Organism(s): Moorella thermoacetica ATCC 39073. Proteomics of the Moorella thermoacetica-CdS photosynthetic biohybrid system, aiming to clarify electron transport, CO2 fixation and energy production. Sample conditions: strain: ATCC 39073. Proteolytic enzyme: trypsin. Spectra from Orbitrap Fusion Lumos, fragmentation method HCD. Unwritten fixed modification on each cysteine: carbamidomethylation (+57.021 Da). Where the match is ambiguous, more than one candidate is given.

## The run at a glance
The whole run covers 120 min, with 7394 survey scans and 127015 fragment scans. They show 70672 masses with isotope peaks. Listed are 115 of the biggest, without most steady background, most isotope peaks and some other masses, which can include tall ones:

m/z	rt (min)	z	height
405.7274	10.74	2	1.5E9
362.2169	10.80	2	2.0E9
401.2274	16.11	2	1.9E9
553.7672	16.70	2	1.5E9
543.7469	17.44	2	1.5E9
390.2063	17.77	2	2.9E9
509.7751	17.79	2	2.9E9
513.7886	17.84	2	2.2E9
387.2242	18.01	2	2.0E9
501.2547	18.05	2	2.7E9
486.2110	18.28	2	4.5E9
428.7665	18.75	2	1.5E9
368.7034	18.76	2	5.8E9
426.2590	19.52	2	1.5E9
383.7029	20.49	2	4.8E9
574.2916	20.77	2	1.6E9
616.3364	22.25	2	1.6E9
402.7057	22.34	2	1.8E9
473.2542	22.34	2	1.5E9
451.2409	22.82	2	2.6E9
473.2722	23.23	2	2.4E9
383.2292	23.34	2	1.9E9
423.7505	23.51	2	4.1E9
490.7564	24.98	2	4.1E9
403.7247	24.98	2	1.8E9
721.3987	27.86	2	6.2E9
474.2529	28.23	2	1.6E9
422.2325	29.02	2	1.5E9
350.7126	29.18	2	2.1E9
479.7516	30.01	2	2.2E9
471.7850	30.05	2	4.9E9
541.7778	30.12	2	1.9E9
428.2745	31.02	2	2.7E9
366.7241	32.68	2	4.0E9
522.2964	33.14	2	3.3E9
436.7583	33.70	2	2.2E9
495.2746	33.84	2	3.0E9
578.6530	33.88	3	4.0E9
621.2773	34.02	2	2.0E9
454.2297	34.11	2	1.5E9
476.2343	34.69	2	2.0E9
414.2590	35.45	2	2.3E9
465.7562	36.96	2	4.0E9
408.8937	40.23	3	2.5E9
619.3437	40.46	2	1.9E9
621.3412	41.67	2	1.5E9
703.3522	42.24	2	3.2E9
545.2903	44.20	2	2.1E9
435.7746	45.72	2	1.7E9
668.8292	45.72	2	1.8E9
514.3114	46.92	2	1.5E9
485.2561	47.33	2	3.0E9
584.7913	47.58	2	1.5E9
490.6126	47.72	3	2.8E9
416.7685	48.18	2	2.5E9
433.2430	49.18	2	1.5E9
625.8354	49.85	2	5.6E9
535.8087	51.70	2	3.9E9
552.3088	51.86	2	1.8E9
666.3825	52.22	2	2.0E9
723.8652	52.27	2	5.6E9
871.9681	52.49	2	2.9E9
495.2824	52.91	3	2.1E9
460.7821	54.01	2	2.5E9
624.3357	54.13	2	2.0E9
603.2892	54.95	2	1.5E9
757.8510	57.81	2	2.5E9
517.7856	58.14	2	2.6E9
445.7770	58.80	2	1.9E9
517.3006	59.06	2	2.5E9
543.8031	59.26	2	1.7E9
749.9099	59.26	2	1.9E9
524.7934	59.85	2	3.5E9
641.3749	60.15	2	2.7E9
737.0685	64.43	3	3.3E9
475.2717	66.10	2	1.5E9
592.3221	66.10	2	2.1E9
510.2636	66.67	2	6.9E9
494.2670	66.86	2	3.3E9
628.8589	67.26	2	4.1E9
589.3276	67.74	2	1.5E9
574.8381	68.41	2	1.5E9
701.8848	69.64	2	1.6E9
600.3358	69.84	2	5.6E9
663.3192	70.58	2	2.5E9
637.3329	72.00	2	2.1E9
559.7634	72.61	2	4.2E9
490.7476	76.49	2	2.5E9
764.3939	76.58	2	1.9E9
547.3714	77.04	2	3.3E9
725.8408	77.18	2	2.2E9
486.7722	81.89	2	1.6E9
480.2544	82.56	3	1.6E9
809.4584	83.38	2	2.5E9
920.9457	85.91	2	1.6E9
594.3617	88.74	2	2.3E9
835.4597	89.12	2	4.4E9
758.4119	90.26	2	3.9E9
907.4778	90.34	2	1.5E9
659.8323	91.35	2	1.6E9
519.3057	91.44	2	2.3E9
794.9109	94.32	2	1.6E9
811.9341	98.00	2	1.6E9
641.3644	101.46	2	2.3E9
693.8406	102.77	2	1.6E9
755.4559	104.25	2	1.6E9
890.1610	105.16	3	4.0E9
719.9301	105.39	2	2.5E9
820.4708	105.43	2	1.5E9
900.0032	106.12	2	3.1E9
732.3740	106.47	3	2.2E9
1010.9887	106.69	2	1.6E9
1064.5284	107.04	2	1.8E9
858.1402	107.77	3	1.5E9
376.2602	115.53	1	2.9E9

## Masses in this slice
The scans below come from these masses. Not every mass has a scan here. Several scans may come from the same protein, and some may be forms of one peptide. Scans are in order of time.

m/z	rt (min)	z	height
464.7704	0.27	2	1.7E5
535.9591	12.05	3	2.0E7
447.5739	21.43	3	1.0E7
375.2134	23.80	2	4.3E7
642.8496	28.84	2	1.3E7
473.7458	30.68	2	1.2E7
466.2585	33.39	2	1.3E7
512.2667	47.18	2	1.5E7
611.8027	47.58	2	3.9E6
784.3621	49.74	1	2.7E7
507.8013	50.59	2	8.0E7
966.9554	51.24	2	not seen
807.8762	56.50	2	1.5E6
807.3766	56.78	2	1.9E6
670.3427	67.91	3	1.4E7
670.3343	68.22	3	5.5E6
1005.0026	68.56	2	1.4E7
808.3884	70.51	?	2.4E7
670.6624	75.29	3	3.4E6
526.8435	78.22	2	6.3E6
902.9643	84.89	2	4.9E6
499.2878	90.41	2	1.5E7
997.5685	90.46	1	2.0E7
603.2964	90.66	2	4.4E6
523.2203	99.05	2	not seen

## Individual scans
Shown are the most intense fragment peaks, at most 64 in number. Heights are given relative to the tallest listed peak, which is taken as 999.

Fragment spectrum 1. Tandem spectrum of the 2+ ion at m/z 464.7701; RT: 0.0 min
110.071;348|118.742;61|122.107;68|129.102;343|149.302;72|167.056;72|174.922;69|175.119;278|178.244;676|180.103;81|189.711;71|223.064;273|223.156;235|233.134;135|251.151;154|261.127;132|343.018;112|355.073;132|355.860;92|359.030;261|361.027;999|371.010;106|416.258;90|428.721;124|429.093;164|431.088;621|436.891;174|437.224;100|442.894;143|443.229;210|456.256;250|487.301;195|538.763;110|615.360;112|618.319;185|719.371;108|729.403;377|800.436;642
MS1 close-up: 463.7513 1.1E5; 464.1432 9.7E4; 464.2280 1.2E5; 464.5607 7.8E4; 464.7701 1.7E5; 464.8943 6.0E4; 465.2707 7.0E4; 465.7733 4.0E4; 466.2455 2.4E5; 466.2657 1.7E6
Sequence: KANQAIQR
Confidence: 99%
Source protein: 5-methylthioadenosine/S-adenosylhomocysteine deaminase (mtaD, Q2RJ51)
Assigned peaks: 175.119 y_1, 416.258 y_3, 487.301 y_4, 615.360 y_5, 729.403 y_6, 800.436 y_7, 456.256 p-NH3++

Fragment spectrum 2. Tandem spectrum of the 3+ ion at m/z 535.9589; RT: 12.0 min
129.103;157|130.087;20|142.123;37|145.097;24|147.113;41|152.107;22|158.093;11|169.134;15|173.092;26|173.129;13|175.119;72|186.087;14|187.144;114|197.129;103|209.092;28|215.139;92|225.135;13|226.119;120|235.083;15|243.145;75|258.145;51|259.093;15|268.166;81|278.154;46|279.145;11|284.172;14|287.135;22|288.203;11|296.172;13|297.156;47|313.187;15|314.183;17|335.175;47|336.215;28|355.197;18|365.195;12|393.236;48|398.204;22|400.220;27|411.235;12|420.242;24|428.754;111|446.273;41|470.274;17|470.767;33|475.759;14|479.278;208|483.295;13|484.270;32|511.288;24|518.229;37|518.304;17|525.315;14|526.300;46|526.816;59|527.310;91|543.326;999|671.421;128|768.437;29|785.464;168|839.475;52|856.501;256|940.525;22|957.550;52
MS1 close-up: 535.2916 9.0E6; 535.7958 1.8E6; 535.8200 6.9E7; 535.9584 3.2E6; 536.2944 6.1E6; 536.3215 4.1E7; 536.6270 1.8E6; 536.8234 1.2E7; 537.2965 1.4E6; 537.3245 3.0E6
Sequence: INHLTEHLQVHHK
Confidence: 90%
Source protein: Small ribosomal subunit protein uS15 (rpsO, Q2RJM0)
Assigned peaks: 147.113 y_1, 284.172 y_2, 365.195 b_3, 129.103 y_1-H2O, 130.087 y_1-NH3

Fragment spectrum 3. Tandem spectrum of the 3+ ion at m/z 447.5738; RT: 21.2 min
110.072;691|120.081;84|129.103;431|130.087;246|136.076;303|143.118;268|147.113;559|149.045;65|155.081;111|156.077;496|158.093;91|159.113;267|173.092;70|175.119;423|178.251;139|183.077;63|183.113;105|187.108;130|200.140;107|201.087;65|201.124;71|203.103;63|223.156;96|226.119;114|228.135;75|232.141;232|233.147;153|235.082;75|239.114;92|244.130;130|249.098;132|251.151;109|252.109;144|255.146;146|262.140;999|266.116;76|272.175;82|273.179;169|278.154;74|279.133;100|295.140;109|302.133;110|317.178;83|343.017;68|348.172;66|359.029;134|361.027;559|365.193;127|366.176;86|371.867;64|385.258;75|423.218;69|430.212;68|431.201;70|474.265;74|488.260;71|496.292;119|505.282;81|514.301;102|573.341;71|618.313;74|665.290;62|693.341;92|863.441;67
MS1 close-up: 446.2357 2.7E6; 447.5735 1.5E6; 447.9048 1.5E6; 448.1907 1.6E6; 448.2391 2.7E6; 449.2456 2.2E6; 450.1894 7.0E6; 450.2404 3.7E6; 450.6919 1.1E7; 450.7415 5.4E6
Sequence: INHLTEHLQVH
Confidence: 99%
Source protein: Small ribosomal subunit protein uS15 (rpsO, Q2RJM0)
Assigned peaks: 156.077 y_1, 255.146 y_2, 496.292 y_4, 317.178 y_5++, 863.441 y_7, 371.867 y_9+++, 228.135 b_2, 365.193 b_3, 423.218 b_7++, 366.176 y_3-NH3, 200.140 a_2, 110.072 imm(H)

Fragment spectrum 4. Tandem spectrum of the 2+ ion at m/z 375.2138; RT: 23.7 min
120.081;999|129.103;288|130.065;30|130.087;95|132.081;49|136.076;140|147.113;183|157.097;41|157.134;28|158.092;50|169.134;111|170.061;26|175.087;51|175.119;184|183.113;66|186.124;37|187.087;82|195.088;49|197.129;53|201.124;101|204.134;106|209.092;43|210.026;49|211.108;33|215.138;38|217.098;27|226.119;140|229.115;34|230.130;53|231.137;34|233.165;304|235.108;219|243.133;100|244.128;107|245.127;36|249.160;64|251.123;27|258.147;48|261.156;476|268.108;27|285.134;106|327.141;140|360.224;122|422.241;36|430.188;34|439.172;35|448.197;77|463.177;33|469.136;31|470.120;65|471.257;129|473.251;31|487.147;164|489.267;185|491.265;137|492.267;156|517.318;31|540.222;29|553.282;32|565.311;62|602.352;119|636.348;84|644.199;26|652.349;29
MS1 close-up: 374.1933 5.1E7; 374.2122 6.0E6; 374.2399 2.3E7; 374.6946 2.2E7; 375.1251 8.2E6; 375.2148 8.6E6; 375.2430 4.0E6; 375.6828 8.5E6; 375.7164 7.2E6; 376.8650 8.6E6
Sequence: FLTPSGK
Confidence: 60%
Source protein: Formate dehydrogenase, alpha subunit (F420) (fdhA, Q2RGF7), if the peptide is right
Assigned peaks: 147.113 y_1, 204.134 y_2, 489.267 y_5, 602.352 y_6, 129.103 y_1-H2O, 130.087 y_1-NH3, 186.124 y_2-H2O, 471.257 y_5-H2O, 233.165 a_2, 120.081 imm(F)

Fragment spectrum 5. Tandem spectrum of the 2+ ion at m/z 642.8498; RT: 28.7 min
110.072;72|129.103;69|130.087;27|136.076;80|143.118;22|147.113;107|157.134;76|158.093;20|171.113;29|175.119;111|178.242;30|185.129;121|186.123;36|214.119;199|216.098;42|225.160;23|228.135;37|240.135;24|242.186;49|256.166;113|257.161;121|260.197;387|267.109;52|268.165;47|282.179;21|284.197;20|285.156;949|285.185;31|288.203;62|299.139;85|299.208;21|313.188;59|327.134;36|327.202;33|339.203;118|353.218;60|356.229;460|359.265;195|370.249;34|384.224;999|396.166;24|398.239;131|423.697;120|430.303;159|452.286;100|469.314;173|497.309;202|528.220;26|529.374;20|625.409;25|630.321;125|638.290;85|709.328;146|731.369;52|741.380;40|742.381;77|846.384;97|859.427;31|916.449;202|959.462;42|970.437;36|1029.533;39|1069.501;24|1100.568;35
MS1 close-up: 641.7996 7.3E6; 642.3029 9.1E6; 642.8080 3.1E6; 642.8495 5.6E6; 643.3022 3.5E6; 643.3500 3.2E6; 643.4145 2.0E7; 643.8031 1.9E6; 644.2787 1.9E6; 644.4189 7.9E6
Sequence: IAAIGQTPATADR
Confidence: 90%
Source protein: 5-methylthioadenosine/S-adenosylhomocysteine deaminase (mtaD, Q2RJ51)
Assigned peaks: 175.119 y_1, 630.321 y_6, 731.369 y_7, 859.427 y_8, 916.449 y_9, 1029.533 y_10, 1100.568 y_11, 185.129 b_2, 256.166 b_3, 158.093 y_1-NH3, 157.134 a_2

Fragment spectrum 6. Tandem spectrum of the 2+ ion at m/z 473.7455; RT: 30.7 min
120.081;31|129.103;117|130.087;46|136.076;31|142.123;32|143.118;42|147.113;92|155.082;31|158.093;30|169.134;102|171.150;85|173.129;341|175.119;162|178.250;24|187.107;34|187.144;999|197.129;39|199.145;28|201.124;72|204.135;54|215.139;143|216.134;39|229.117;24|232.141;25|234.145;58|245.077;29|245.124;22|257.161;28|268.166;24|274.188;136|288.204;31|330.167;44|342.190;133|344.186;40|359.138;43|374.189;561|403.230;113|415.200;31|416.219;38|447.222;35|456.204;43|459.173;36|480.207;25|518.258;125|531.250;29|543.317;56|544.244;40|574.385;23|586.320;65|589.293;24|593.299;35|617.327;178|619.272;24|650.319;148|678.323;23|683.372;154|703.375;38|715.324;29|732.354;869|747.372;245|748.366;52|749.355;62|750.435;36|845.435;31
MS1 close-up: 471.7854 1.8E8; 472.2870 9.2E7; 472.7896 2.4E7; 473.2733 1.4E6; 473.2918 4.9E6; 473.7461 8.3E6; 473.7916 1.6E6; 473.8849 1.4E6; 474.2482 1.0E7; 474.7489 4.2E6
Sequence: TIDVDEVR
Confidence: 99%
Source protein: 5-methylthioadenosine/S-adenosylhomocysteine deaminase (mtaD, Q2RJ51)
Assigned peaks: 175.119 y_1, 274.188 y_2, 403.230 y_3, 518.258 y_4, 617.327 y_5, 732.354 y_6, 845.435 y_7, 215.139 b_2, 330.167 b_3, 158.093 y_1-NH3, 257.161 y_2-NH3, 715.324 y_6-NH3, 197.129 b_2-H2O, 187.144 a_2, 201.124 internal ID-CO, 229.117 internal ID, 245.077 internal DE, 459.173 internal DVDE

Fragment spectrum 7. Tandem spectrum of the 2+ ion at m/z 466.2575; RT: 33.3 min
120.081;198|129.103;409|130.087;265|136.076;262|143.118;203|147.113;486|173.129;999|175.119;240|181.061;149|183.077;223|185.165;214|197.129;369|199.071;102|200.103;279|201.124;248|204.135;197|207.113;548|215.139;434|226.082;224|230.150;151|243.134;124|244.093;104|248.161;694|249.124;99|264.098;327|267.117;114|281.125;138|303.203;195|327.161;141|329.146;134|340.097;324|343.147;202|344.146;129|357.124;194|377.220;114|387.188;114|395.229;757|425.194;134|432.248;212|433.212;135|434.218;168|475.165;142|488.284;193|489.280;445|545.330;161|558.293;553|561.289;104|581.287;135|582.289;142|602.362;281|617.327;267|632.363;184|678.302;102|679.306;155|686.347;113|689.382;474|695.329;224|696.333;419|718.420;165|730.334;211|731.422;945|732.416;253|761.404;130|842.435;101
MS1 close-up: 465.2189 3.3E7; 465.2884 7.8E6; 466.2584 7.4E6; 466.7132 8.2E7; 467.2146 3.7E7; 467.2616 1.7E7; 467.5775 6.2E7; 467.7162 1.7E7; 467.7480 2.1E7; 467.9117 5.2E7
Sequence: EIGSLEVGK
Confidence: 99%
Source protein: 5-methylthioadenosine/S-adenosylhomocysteine deaminase (mtaD, Q2RJ51)
Assigned peaks: 147.113 y_1, 204.135 y_2, 303.203 y_3, 432.248 y_4, 545.330 y_5, 632.363 y_6, 689.382 y_7, 243.134 b_2, 387.188 b_4, 129.103 y_1-H2O, 130.087 y_1-NH3, 215.139 a_2

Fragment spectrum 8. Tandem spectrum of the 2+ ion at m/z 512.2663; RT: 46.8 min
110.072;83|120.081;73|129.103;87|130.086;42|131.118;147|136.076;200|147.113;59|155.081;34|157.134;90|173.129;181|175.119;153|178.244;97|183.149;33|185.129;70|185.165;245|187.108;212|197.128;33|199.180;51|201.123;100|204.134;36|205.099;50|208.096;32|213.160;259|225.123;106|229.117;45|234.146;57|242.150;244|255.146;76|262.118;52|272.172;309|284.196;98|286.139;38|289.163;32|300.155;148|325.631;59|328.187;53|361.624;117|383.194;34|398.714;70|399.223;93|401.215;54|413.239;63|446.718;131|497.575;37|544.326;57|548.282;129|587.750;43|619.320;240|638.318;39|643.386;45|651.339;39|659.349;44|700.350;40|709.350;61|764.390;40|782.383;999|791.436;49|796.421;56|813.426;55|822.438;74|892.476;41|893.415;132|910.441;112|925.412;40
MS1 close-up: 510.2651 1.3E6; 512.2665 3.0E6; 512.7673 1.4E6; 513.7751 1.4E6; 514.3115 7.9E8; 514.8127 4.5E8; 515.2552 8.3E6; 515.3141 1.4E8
Sequence: IQYAFEPR
Confidence: 99%
Source protein: 5-methylthioadenosine/S-adenosylhomocysteine deaminase (mtaD, Q2RJ51)
Assigned peaks: 175.119 y_1, 272.172 y_2, 401.215 y_3, 548.282 y_4, 619.320 y_5, 782.383 y_6, 910.441 y_7, 242.150 b_2, 255.146 y_2-NH3, 893.415 y_7-NH3, 446.718 y_7-H2O++, 225.123 b_2-NH3, 120.081 imm(F), 136.076 imm(Y)

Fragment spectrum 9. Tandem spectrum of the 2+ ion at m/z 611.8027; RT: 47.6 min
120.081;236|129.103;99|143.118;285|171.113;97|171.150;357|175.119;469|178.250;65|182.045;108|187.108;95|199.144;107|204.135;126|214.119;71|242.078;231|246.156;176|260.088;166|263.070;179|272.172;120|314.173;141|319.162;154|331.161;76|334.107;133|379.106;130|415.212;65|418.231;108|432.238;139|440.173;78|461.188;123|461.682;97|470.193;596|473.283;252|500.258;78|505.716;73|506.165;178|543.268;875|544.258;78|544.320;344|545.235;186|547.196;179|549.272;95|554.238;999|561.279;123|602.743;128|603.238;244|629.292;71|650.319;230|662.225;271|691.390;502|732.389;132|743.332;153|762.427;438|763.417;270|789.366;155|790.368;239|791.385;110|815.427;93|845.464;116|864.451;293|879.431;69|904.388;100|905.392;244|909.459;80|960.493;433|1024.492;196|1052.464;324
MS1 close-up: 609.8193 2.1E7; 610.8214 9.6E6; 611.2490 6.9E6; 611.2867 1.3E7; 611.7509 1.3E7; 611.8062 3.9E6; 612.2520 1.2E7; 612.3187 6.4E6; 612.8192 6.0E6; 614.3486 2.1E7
Sequence: GSDVTLTMVDGK
Confidence: 90%
Source protein: 5-methylthioadenosine/S-adenosylhomocysteine deaminase (mtaD, Q2RJ51)
Assigned peaks: 204.135 y_2, 319.162 y_3, 418.231 y_4, 549.272 y_5, 650.319 y_6, 864.451 y_8, 260.088 b_3, 129.103 y_1-H2O, 187.108 y_2-NH3, 242.078 b_3-H2O
Further peaks fit a co-eluting peptide: VVDM(ox)AFAGGLAR (2+), giving 175.119 y_1, 199.144 b_2, 246.156 y_2, 314.173 b_3, 473.283 y_5, 544.320 y_6, 691.390 y_7, 762.427 y_8, 909.459 y_9, 1024.492 y_10

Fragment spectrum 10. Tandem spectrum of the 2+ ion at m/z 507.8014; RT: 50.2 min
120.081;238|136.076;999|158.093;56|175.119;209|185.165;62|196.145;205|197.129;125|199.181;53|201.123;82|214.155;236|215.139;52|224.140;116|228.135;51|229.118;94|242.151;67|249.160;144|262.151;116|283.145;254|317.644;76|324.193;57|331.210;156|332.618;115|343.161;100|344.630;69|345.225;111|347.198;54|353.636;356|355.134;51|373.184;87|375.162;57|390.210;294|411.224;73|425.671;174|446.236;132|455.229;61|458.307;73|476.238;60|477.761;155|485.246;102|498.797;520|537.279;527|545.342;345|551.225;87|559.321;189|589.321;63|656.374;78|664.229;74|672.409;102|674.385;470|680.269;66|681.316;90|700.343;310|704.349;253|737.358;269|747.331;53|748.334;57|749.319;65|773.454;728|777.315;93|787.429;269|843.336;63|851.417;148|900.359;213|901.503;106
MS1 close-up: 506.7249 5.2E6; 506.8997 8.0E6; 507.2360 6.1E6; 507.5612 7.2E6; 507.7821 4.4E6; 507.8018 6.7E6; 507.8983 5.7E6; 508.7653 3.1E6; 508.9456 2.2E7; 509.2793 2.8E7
Sequence: QIVESLGLR
Confidence: 99%
Source protein: Small ribosomal subunit protein uS15 (rpsO, Q2RJM0)
Assigned peaks: 175.119 y_1, 345.225 y_3, 458.307 y_4, 545.342 y_5, 674.385 y_6, 773.454 y_7, 242.151 b_2, 158.093 y_1-NH3, 656.374 y_6-H2O, 224.140 b_2-H2O, 324.193 b_3-NH3, 214.155 a_2, 498.797 p-H2O++
Further peaks fit a co-eluting peptide: LNDLIDGVR (2+), giving 228.135 b_2, 331.210 y_3, 343.161 b_3, 446.236 y_4, 559.321 y_5, 672.409 y_6, 787.429 y_7

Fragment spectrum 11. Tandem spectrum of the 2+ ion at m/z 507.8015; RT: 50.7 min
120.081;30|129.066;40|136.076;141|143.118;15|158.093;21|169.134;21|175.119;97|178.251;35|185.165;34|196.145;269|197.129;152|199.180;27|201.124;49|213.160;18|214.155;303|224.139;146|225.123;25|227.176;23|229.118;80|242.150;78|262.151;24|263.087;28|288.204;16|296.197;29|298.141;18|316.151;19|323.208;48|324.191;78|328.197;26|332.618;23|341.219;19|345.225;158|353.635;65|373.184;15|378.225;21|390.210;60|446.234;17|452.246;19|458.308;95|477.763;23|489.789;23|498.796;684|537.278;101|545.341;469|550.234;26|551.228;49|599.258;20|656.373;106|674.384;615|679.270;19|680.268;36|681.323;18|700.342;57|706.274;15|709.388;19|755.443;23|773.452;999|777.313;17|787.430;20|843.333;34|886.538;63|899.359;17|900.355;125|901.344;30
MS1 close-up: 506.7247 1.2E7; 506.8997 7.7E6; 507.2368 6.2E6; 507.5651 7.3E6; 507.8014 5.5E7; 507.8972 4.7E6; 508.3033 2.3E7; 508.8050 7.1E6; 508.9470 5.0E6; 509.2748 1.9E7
The same precursor as scan 10 and at about the same time. Shared peaks include that scan's b_2, y_1, y_3, y_4, y_5, y_6 and y_7.
Sequence: QIVESLGLR
Confidence: 99%
Source protein: Small ribosomal subunit protein uS15 (rpsO, Q2RJM0)
Assigned peaks: 175.119 y_1, 288.204 y_2, 345.225 y_3, 458.308 y_4, 545.341 y_5, 674.384 y_6, 773.452 y_7, 886.538 y_8, 242.150 b_2, 341.219 b_3, 158.093 y_1-NH3, 328.197 y_3-NH3, 656.373 y_6-H2O, 755.443 y_7-H2O, 378.225 y_7-H2O++, 224.139 b_2-H2O, 225.123 b_2-NH3, 323.208 b_3-H2O, 324.191 b_3-NH3, 452.246 b_4-H2O, 709.388 b_7-H2O, 214.155 a_2, 498.796 p-H2O++, 185.165 internal IV-CO, 201.124 internal SL, 213.160 internal IV, 229.118 internal VE, 298.141 internal VES-H2O, 316.151 internal VES

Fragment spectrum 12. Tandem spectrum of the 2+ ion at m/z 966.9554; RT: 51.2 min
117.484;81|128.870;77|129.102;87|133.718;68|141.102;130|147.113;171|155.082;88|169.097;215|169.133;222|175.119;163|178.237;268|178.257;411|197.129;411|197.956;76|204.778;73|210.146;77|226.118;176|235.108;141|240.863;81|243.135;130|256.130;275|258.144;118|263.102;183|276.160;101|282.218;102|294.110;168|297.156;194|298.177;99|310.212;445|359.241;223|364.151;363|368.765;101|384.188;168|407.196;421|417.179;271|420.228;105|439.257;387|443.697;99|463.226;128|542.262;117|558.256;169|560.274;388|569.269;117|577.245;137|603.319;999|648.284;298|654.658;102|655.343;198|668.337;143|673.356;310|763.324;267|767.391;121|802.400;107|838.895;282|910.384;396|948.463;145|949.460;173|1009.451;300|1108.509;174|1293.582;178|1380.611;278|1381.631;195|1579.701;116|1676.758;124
Sequence: unassigned

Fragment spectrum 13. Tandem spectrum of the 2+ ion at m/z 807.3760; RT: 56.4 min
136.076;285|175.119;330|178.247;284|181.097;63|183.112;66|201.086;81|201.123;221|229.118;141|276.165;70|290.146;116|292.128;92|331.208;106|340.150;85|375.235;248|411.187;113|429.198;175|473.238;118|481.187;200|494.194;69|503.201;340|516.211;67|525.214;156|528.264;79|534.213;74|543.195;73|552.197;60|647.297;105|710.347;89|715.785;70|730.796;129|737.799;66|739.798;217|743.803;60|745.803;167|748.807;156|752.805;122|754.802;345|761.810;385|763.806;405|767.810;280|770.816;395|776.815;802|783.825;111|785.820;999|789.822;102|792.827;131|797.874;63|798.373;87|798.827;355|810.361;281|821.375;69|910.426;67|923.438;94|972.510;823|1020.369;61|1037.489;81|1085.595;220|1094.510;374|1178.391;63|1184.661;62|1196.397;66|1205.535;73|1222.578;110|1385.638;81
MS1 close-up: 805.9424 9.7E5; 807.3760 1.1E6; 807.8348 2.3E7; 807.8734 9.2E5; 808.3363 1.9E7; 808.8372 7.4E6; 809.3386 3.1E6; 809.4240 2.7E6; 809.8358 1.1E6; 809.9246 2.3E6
Sequence: EVYQGNIYIEDDR
Confidence: 99%
Source protein: 5-methylthioadenosine/S-adenosylhomocysteine deaminase (mtaD, Q2RJ51)
Assigned peaks: 175.119 y_1, 290.146 y_2, 534.213 y_4, 647.297 y_5, 810.361 y_6, 923.438 y_7, 1037.489 y_8, 1094.510 y_9, 1222.578 y_10, 1385.638 y_11, 229.118 b_2, 516.211 y_4-H2O, 1205.535 y_10-NH3, 201.123 a_2, 798.373 p-H2O++, 136.076 imm(Y)
Further peaks fit a co-eluting peptide: EVEAVIPAENSVTVR (2+), giving 375.235 y_3, 429.198 b_4, 528.264 b_5, 972.510 y_9, 1085.595 y_10, 1184.661 y_11

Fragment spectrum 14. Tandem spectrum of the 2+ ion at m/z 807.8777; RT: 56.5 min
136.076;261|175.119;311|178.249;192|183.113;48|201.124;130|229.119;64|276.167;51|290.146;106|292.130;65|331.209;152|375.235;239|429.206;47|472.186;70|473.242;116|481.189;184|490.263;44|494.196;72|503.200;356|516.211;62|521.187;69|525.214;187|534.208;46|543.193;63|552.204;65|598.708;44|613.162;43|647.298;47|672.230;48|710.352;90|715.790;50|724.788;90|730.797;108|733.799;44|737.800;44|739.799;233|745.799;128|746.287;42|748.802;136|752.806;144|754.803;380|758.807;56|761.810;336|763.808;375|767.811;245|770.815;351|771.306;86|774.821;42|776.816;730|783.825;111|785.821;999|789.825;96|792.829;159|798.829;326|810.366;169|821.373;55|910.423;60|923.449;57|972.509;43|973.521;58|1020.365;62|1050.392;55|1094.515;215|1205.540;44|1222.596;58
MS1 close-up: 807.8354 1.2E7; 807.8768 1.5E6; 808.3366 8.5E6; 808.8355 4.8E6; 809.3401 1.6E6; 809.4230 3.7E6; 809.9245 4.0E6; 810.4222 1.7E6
Sequence: EVYQGNIYIEDDR with an M+1 precursor
Confidence: 95%
Source protein: 5-methylthioadenosine/S-adenosylhomocysteine deaminase (mtaD, Q2RJ51)
Assigned peaks: 175.119 y_1, 290.146 y_2, 647.298 y_5, 810.366 y_6, 923.449 y_7, 1094.515 y_9, 229.119 b_2, 516.211 y_4-H2O, 1205.540 y_10-NH3, 201.124 a_2, 136.076 imm(Y)

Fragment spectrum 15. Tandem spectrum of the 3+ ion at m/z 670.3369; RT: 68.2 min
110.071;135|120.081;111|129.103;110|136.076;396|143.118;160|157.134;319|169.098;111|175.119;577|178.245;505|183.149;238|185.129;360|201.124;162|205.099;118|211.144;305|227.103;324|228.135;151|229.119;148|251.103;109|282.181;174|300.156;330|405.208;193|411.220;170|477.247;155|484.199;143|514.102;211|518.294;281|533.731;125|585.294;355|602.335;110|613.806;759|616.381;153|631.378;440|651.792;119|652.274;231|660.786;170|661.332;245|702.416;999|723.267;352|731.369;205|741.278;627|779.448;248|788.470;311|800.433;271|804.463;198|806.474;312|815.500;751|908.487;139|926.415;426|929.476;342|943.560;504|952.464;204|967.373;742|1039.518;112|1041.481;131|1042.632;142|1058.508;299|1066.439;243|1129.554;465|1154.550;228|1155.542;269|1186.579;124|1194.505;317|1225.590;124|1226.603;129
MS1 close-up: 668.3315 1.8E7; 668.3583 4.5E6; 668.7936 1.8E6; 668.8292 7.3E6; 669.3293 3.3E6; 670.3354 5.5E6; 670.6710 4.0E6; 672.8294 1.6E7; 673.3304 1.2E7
Sequence: HENDTGSPEVQIAILTER
Confidence: 99%
Source protein: Small ribosomal subunit protein uS15 (rpsO, Q2RJM0)
Assigned peaks: 175.119 y_1, 405.208 y_3, 518.294 y_4, 631.378 y_5, 702.416 y_6, 815.500 y_7, 943.560 y_8, 1042.632 y_9, 741.278 b_7, 967.373 b_9, 484.199 b_9++, 1066.439 b_10, 533.731 b_10++, 1194.505 b_11, 723.267 b_7-H2O, 110.071 imm(H)
Further peaks fit a co-eluting peptide: LADMEYGVLTAR (2+), giving 185.129 b_2, 300.156 b_3, 616.381 y_6, 908.487 y_8, 1154.550 y_10, 1225.590 y_11

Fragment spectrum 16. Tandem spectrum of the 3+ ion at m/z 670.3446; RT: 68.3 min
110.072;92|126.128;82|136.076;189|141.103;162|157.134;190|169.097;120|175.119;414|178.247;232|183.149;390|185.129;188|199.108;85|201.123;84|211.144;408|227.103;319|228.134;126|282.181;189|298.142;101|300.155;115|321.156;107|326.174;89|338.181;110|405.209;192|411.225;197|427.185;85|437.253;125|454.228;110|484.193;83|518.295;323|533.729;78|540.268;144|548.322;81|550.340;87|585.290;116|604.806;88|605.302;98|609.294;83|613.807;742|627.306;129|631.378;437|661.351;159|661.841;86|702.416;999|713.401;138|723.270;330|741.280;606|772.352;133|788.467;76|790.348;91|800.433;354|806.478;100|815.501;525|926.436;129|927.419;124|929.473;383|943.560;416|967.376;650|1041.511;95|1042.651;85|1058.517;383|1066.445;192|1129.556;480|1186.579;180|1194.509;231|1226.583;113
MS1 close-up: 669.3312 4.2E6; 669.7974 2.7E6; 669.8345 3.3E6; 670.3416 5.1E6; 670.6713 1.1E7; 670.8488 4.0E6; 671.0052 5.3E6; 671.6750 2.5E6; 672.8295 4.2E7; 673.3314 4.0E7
Same precursor as scan 15 and at about the same time. The peaks in common include scan 15's b_11, y_1, y_3, y_4, y_5, y_6, y_7 and y_8.
Sequence: HENDTGSPEVQIAILTER
Confidence: 90%
Source protein: Small ribosomal subunit protein uS15 (rpsO, Q2RJM0)
Assigned peaks: 175.119 y_1, 405.209 y_3, 518.295 y_4, 631.378 y_5, 702.416 y_6, 815.501 y_7, 943.560 y_8, 741.280 b_7, 967.376 b_9, 484.193 b_9++, 1066.445 b_10, 533.729 b_10++, 1194.509 b_11, 723.270 b_7-H2O, 326.174 internal PEV, 454.228 internal PEVQ, 110.072 imm(H)

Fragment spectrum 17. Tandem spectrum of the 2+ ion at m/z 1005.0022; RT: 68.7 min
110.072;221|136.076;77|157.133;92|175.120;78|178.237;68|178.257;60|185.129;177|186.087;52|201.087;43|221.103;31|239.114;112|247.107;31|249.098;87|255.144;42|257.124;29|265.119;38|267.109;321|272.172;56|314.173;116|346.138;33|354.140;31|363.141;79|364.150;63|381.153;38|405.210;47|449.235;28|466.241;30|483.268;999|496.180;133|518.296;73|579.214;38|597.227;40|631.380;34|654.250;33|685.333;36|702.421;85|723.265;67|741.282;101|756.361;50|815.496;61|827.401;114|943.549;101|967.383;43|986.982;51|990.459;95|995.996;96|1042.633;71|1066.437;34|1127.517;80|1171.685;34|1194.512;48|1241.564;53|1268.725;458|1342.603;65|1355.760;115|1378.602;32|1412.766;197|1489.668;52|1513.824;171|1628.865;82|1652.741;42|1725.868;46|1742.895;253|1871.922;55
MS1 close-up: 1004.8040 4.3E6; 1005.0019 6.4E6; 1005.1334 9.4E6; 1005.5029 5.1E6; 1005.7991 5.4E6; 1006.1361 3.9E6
The same neutral mass as scan 15, at another charge. Shared peaks include scan 15's y_1, y_3, y_4, y_5, y_6, y_7, y_8 and y_9.
Sequence: HENDTGSPEVQIAILTER
Confidence: 99%
Source protein: Small ribosomal subunit protein uS15 (rpsO, Q2RJM0)
Assigned peaks: 175.120 y_1, 405.210 y_3, 518.296 y_4, 631.380 y_5, 702.421 y_6, 815.496 y_7, 943.549 y_8, 1042.633 y_9, 1171.685 y_10, 1268.725 y_11, 1355.760 y_12, 1412.766 y_13, 1513.824 y_14, 1628.865 y_15, 1742.895 y_16, 1871.922 y_17, 267.109 b_2, 381.153 b_3, 496.180 b_4, 597.227 b_5, 654.250 b_6, 741.282 b_7, 967.383 b_9, 1066.437 b_10, 1194.512 b_11, 1725.868 y_16-NH3, 249.098 b_2-H2O, 363.141 b_3-H2O, 579.214 b_5-H2O, 723.265 b_7-H2O, 239.114 a_2, 995.996 p-H2O++, 110.072 imm(H)
Further peaks fit a co-eluting peptide: LAEYAGGAANLNNTYFTNHYAASDPNPR (3+), giving 185.129 b_2, 272.172 y_2, 314.173 b_3, 483.268 y_4, 685.333 y_6, 756.361 y_7, 827.401 y_8, 1241.564 y_11, 1652.741 y_14

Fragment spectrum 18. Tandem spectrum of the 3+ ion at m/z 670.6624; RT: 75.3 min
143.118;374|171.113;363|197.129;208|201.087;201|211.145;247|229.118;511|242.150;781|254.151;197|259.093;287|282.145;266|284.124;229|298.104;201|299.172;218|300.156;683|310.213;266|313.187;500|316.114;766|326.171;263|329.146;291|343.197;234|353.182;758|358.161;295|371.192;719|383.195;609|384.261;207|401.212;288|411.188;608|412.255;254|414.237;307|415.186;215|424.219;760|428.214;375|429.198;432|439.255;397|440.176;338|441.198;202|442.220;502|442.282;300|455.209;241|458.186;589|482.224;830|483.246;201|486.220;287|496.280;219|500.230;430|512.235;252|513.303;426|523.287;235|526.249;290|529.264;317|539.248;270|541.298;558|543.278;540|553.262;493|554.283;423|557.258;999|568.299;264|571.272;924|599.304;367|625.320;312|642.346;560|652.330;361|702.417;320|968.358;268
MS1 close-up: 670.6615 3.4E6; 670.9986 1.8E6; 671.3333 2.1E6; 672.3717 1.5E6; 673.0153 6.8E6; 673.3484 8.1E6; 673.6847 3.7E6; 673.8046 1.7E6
Sequence: HEN(deam)DTGSPEVQIAILTER
Confidence: 35%
Source protein: Small ribosomal subunit protein uS15 (rpsO, Q2RJM0), if the peptide is right
Assigned peaks: 702.417 y_6, 968.358 b_9, 343.197 y_6-NH3++, 513.303 y_9-NH3++

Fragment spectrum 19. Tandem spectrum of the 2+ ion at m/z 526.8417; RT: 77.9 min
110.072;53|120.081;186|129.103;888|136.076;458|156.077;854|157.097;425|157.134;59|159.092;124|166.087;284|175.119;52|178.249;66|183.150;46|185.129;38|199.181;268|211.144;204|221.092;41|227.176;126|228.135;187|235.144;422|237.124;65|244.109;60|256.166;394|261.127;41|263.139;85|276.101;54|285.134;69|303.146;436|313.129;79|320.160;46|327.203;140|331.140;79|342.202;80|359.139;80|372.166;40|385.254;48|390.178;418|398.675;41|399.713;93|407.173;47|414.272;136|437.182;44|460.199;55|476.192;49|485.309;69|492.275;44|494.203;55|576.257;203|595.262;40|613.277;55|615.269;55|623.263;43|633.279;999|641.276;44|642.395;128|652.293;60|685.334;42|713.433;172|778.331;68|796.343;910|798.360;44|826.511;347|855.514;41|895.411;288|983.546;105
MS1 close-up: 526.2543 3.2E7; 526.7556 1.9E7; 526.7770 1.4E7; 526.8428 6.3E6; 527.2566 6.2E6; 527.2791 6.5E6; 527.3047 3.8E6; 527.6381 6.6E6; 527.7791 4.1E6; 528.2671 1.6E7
Sequence: no peptide assigned

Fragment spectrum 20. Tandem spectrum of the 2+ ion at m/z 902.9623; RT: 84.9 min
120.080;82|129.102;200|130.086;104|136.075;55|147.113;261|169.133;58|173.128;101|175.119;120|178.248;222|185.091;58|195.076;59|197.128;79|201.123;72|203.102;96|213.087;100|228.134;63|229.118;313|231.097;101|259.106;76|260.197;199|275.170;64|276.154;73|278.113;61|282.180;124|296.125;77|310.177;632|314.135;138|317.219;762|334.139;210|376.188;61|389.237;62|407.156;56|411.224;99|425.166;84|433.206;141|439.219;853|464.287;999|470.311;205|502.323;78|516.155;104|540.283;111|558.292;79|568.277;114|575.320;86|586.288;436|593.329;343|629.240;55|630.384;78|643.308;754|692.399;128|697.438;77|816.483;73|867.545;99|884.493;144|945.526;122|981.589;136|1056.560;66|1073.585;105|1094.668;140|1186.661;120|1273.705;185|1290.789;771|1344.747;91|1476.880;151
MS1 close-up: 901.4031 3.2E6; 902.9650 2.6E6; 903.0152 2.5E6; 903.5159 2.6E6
Sequence: ETTEASLQESVQLLEK
Confidence: 99%
Source protein: 5-methylthioadenosine/S-adenosylhomocysteine deaminase (mtaD, Q2RJ51)
Assigned peaks: 147.113 y_1, 276.154 y_2, 389.237 y_3, 502.323 y_4, 630.384 y_5, 816.483 y_7, 945.526 y_8, 1073.585 y_9, 1186.661 y_10, 1273.705 y_11, 1344.747 y_12, 231.097 b_2, 129.102 y_1-H2O, 130.086 y_1-NH3, 1056.560 y_9-NH3, 213.087 b_2-H2O, 314.135 b_3-H2O, 203.102 a_2

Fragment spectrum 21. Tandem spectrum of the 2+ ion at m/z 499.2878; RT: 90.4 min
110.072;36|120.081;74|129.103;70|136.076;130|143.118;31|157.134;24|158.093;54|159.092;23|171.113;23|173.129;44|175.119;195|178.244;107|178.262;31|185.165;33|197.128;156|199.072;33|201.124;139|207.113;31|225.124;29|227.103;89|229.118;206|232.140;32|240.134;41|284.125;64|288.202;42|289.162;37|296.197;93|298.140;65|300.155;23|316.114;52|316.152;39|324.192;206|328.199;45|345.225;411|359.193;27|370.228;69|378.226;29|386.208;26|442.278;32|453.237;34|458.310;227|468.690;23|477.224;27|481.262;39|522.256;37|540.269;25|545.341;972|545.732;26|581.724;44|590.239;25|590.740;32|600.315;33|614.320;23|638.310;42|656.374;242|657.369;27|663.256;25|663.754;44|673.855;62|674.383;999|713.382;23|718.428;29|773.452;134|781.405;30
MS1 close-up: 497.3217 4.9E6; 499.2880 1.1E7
Compared with scan 10, the neutral mass is about 17.03 Da lighter. Recurring here: scan 10's y_1, y_3, y_4, y_5, y_6 and y_7. Moved by the same mass: that scan's b_2 to 225.124.
Sequence: (pyro)-QIVESLGLR
Confidence: 99%
Source protein: Small ribosomal subunit protein uS15 (rpsO, Q2RJM0)
Assigned peaks: 175.119 y_1, 288.202 y_2, 345.225 y_3, 458.310 y_4, 545.341 y_5, 674.383 y_6, 773.452 y_7, 225.124 b_2, 324.192 b_3, 453.237 b_4, 540.269 b_5, 158.093 y_1-NH3, 328.199 y_3-NH3, 656.374 y_6-H2O, 378.226 y_7-H2O++, 207.113 b_2-H2O, 522.256 b_5-H2O, 197.128 a_2, 296.197 a_3, 143.118 internal LG-CO, 171.113 internal LG, 173.129 internal SL-CO, 201.124 internal SL, 229.118 internal VE, 298.140 internal VES-H2O, 316.152 internal VES

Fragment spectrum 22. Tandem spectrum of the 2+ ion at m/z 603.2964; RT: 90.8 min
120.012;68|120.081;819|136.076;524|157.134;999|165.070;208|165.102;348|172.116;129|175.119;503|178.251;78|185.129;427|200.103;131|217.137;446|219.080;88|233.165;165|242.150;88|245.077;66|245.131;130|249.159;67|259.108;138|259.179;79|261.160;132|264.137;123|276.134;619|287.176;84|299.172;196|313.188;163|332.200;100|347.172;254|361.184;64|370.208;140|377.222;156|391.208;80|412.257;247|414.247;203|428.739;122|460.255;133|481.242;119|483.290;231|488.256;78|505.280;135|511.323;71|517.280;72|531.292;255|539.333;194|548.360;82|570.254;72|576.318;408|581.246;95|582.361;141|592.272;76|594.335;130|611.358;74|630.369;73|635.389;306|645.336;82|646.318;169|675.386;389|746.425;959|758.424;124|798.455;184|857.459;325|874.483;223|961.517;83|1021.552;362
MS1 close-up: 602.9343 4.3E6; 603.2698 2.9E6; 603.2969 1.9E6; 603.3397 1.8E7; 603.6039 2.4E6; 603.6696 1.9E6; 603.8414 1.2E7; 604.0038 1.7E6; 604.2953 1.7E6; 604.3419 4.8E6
Sequence: EDYYSFLIR
Confidence: 99%
Source protein: SirA-like protein (Moth_1626, Q2RI11)
Assigned peaks: 175.119 y_1, 548.360 y_4, 635.389 y_5, 798.455 y_6, 961.517 y_7, 245.077 b_2, 120.081 imm(F), 136.076 imm(Y)

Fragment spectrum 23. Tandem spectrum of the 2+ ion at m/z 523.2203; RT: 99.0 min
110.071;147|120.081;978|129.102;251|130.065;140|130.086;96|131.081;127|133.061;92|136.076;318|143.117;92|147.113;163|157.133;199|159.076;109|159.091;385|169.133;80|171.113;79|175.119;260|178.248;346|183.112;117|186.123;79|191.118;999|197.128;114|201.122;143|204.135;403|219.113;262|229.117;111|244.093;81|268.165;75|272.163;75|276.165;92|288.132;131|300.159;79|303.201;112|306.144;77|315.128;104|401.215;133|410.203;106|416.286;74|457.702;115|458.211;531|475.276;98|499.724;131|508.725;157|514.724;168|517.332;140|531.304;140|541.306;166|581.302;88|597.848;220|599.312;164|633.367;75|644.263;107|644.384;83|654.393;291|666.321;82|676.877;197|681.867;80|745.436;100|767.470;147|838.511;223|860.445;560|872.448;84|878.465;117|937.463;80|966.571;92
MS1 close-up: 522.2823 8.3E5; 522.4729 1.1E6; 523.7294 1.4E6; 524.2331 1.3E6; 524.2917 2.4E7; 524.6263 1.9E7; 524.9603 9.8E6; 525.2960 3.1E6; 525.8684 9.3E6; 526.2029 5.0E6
Sequence: none found

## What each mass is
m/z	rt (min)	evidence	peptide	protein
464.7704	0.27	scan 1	KANQAIQR	mtaD
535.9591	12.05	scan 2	INHLTEHLQVHHK	rpsO
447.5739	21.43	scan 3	INHLTEHLQVH	rpsO
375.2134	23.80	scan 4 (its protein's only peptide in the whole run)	FLTPSGK (uncertain)	fdhA, if the peptide is right (rests on one peptide)
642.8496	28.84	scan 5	IAAIGQTPATADR	mtaD
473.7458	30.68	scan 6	TIDVDEVR	mtaD
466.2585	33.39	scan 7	EIGSLEVGK	mtaD
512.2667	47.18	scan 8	IQYAFEPR	mtaD
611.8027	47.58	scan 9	GSDVTLTMVDGK	mtaD
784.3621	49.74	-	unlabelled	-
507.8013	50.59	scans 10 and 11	QIVESLGLR	rpsO
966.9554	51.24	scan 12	unlabelled	-
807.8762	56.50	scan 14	EVYQGNIYIEDDR with an M+1 precursor	mtaD
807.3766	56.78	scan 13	EVYQGNIYIEDDR	mtaD
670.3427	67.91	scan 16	HENDTGSPEVQIAILTER	rpsO
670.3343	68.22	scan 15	HENDTGSPEVQIAILTER	rpsO
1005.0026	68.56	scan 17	HENDTGSPEVQIAILTER	rpsO
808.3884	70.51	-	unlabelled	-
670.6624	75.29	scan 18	HEN(deam)DTGSPEVQIAILTER (only a guess)	rpsO, if the peptide is right
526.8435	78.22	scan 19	unlabelled	-
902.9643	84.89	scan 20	ETTEASLQESVQLLEK	mtaD
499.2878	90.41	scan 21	(pyro)-QIVESLGLR	rpsO
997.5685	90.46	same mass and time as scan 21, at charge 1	(pyro)-QIVESLGLR	rpsO
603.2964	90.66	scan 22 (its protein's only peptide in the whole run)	EDYYSFLIR	SirA-like protein (Q2RI11) (rests on one peptide)
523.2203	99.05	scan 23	unlabelled	-

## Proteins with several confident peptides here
- Scans 1, 5, 6, 7, 8, 9, 13, 14 and 20: 8 peptides of 5-methylthioadenosine/S-adenosylhomocysteine deaminase (mtaD, Q2RJ51). These scans cover residues 18-43, 158-173, 182-189, 356-364, 396-407, 417-424 and 426-433 of its 441 residues.
- Scans 2, 3, 10, 11, 15, 16, 17 and 21: 4 peptides of Small ribosomal subunit protein uS15 (rpsO, Q2RJM0). These scans cover residues 18-48 and 80-88 of its 89 residues. Scan 18 may belong here too.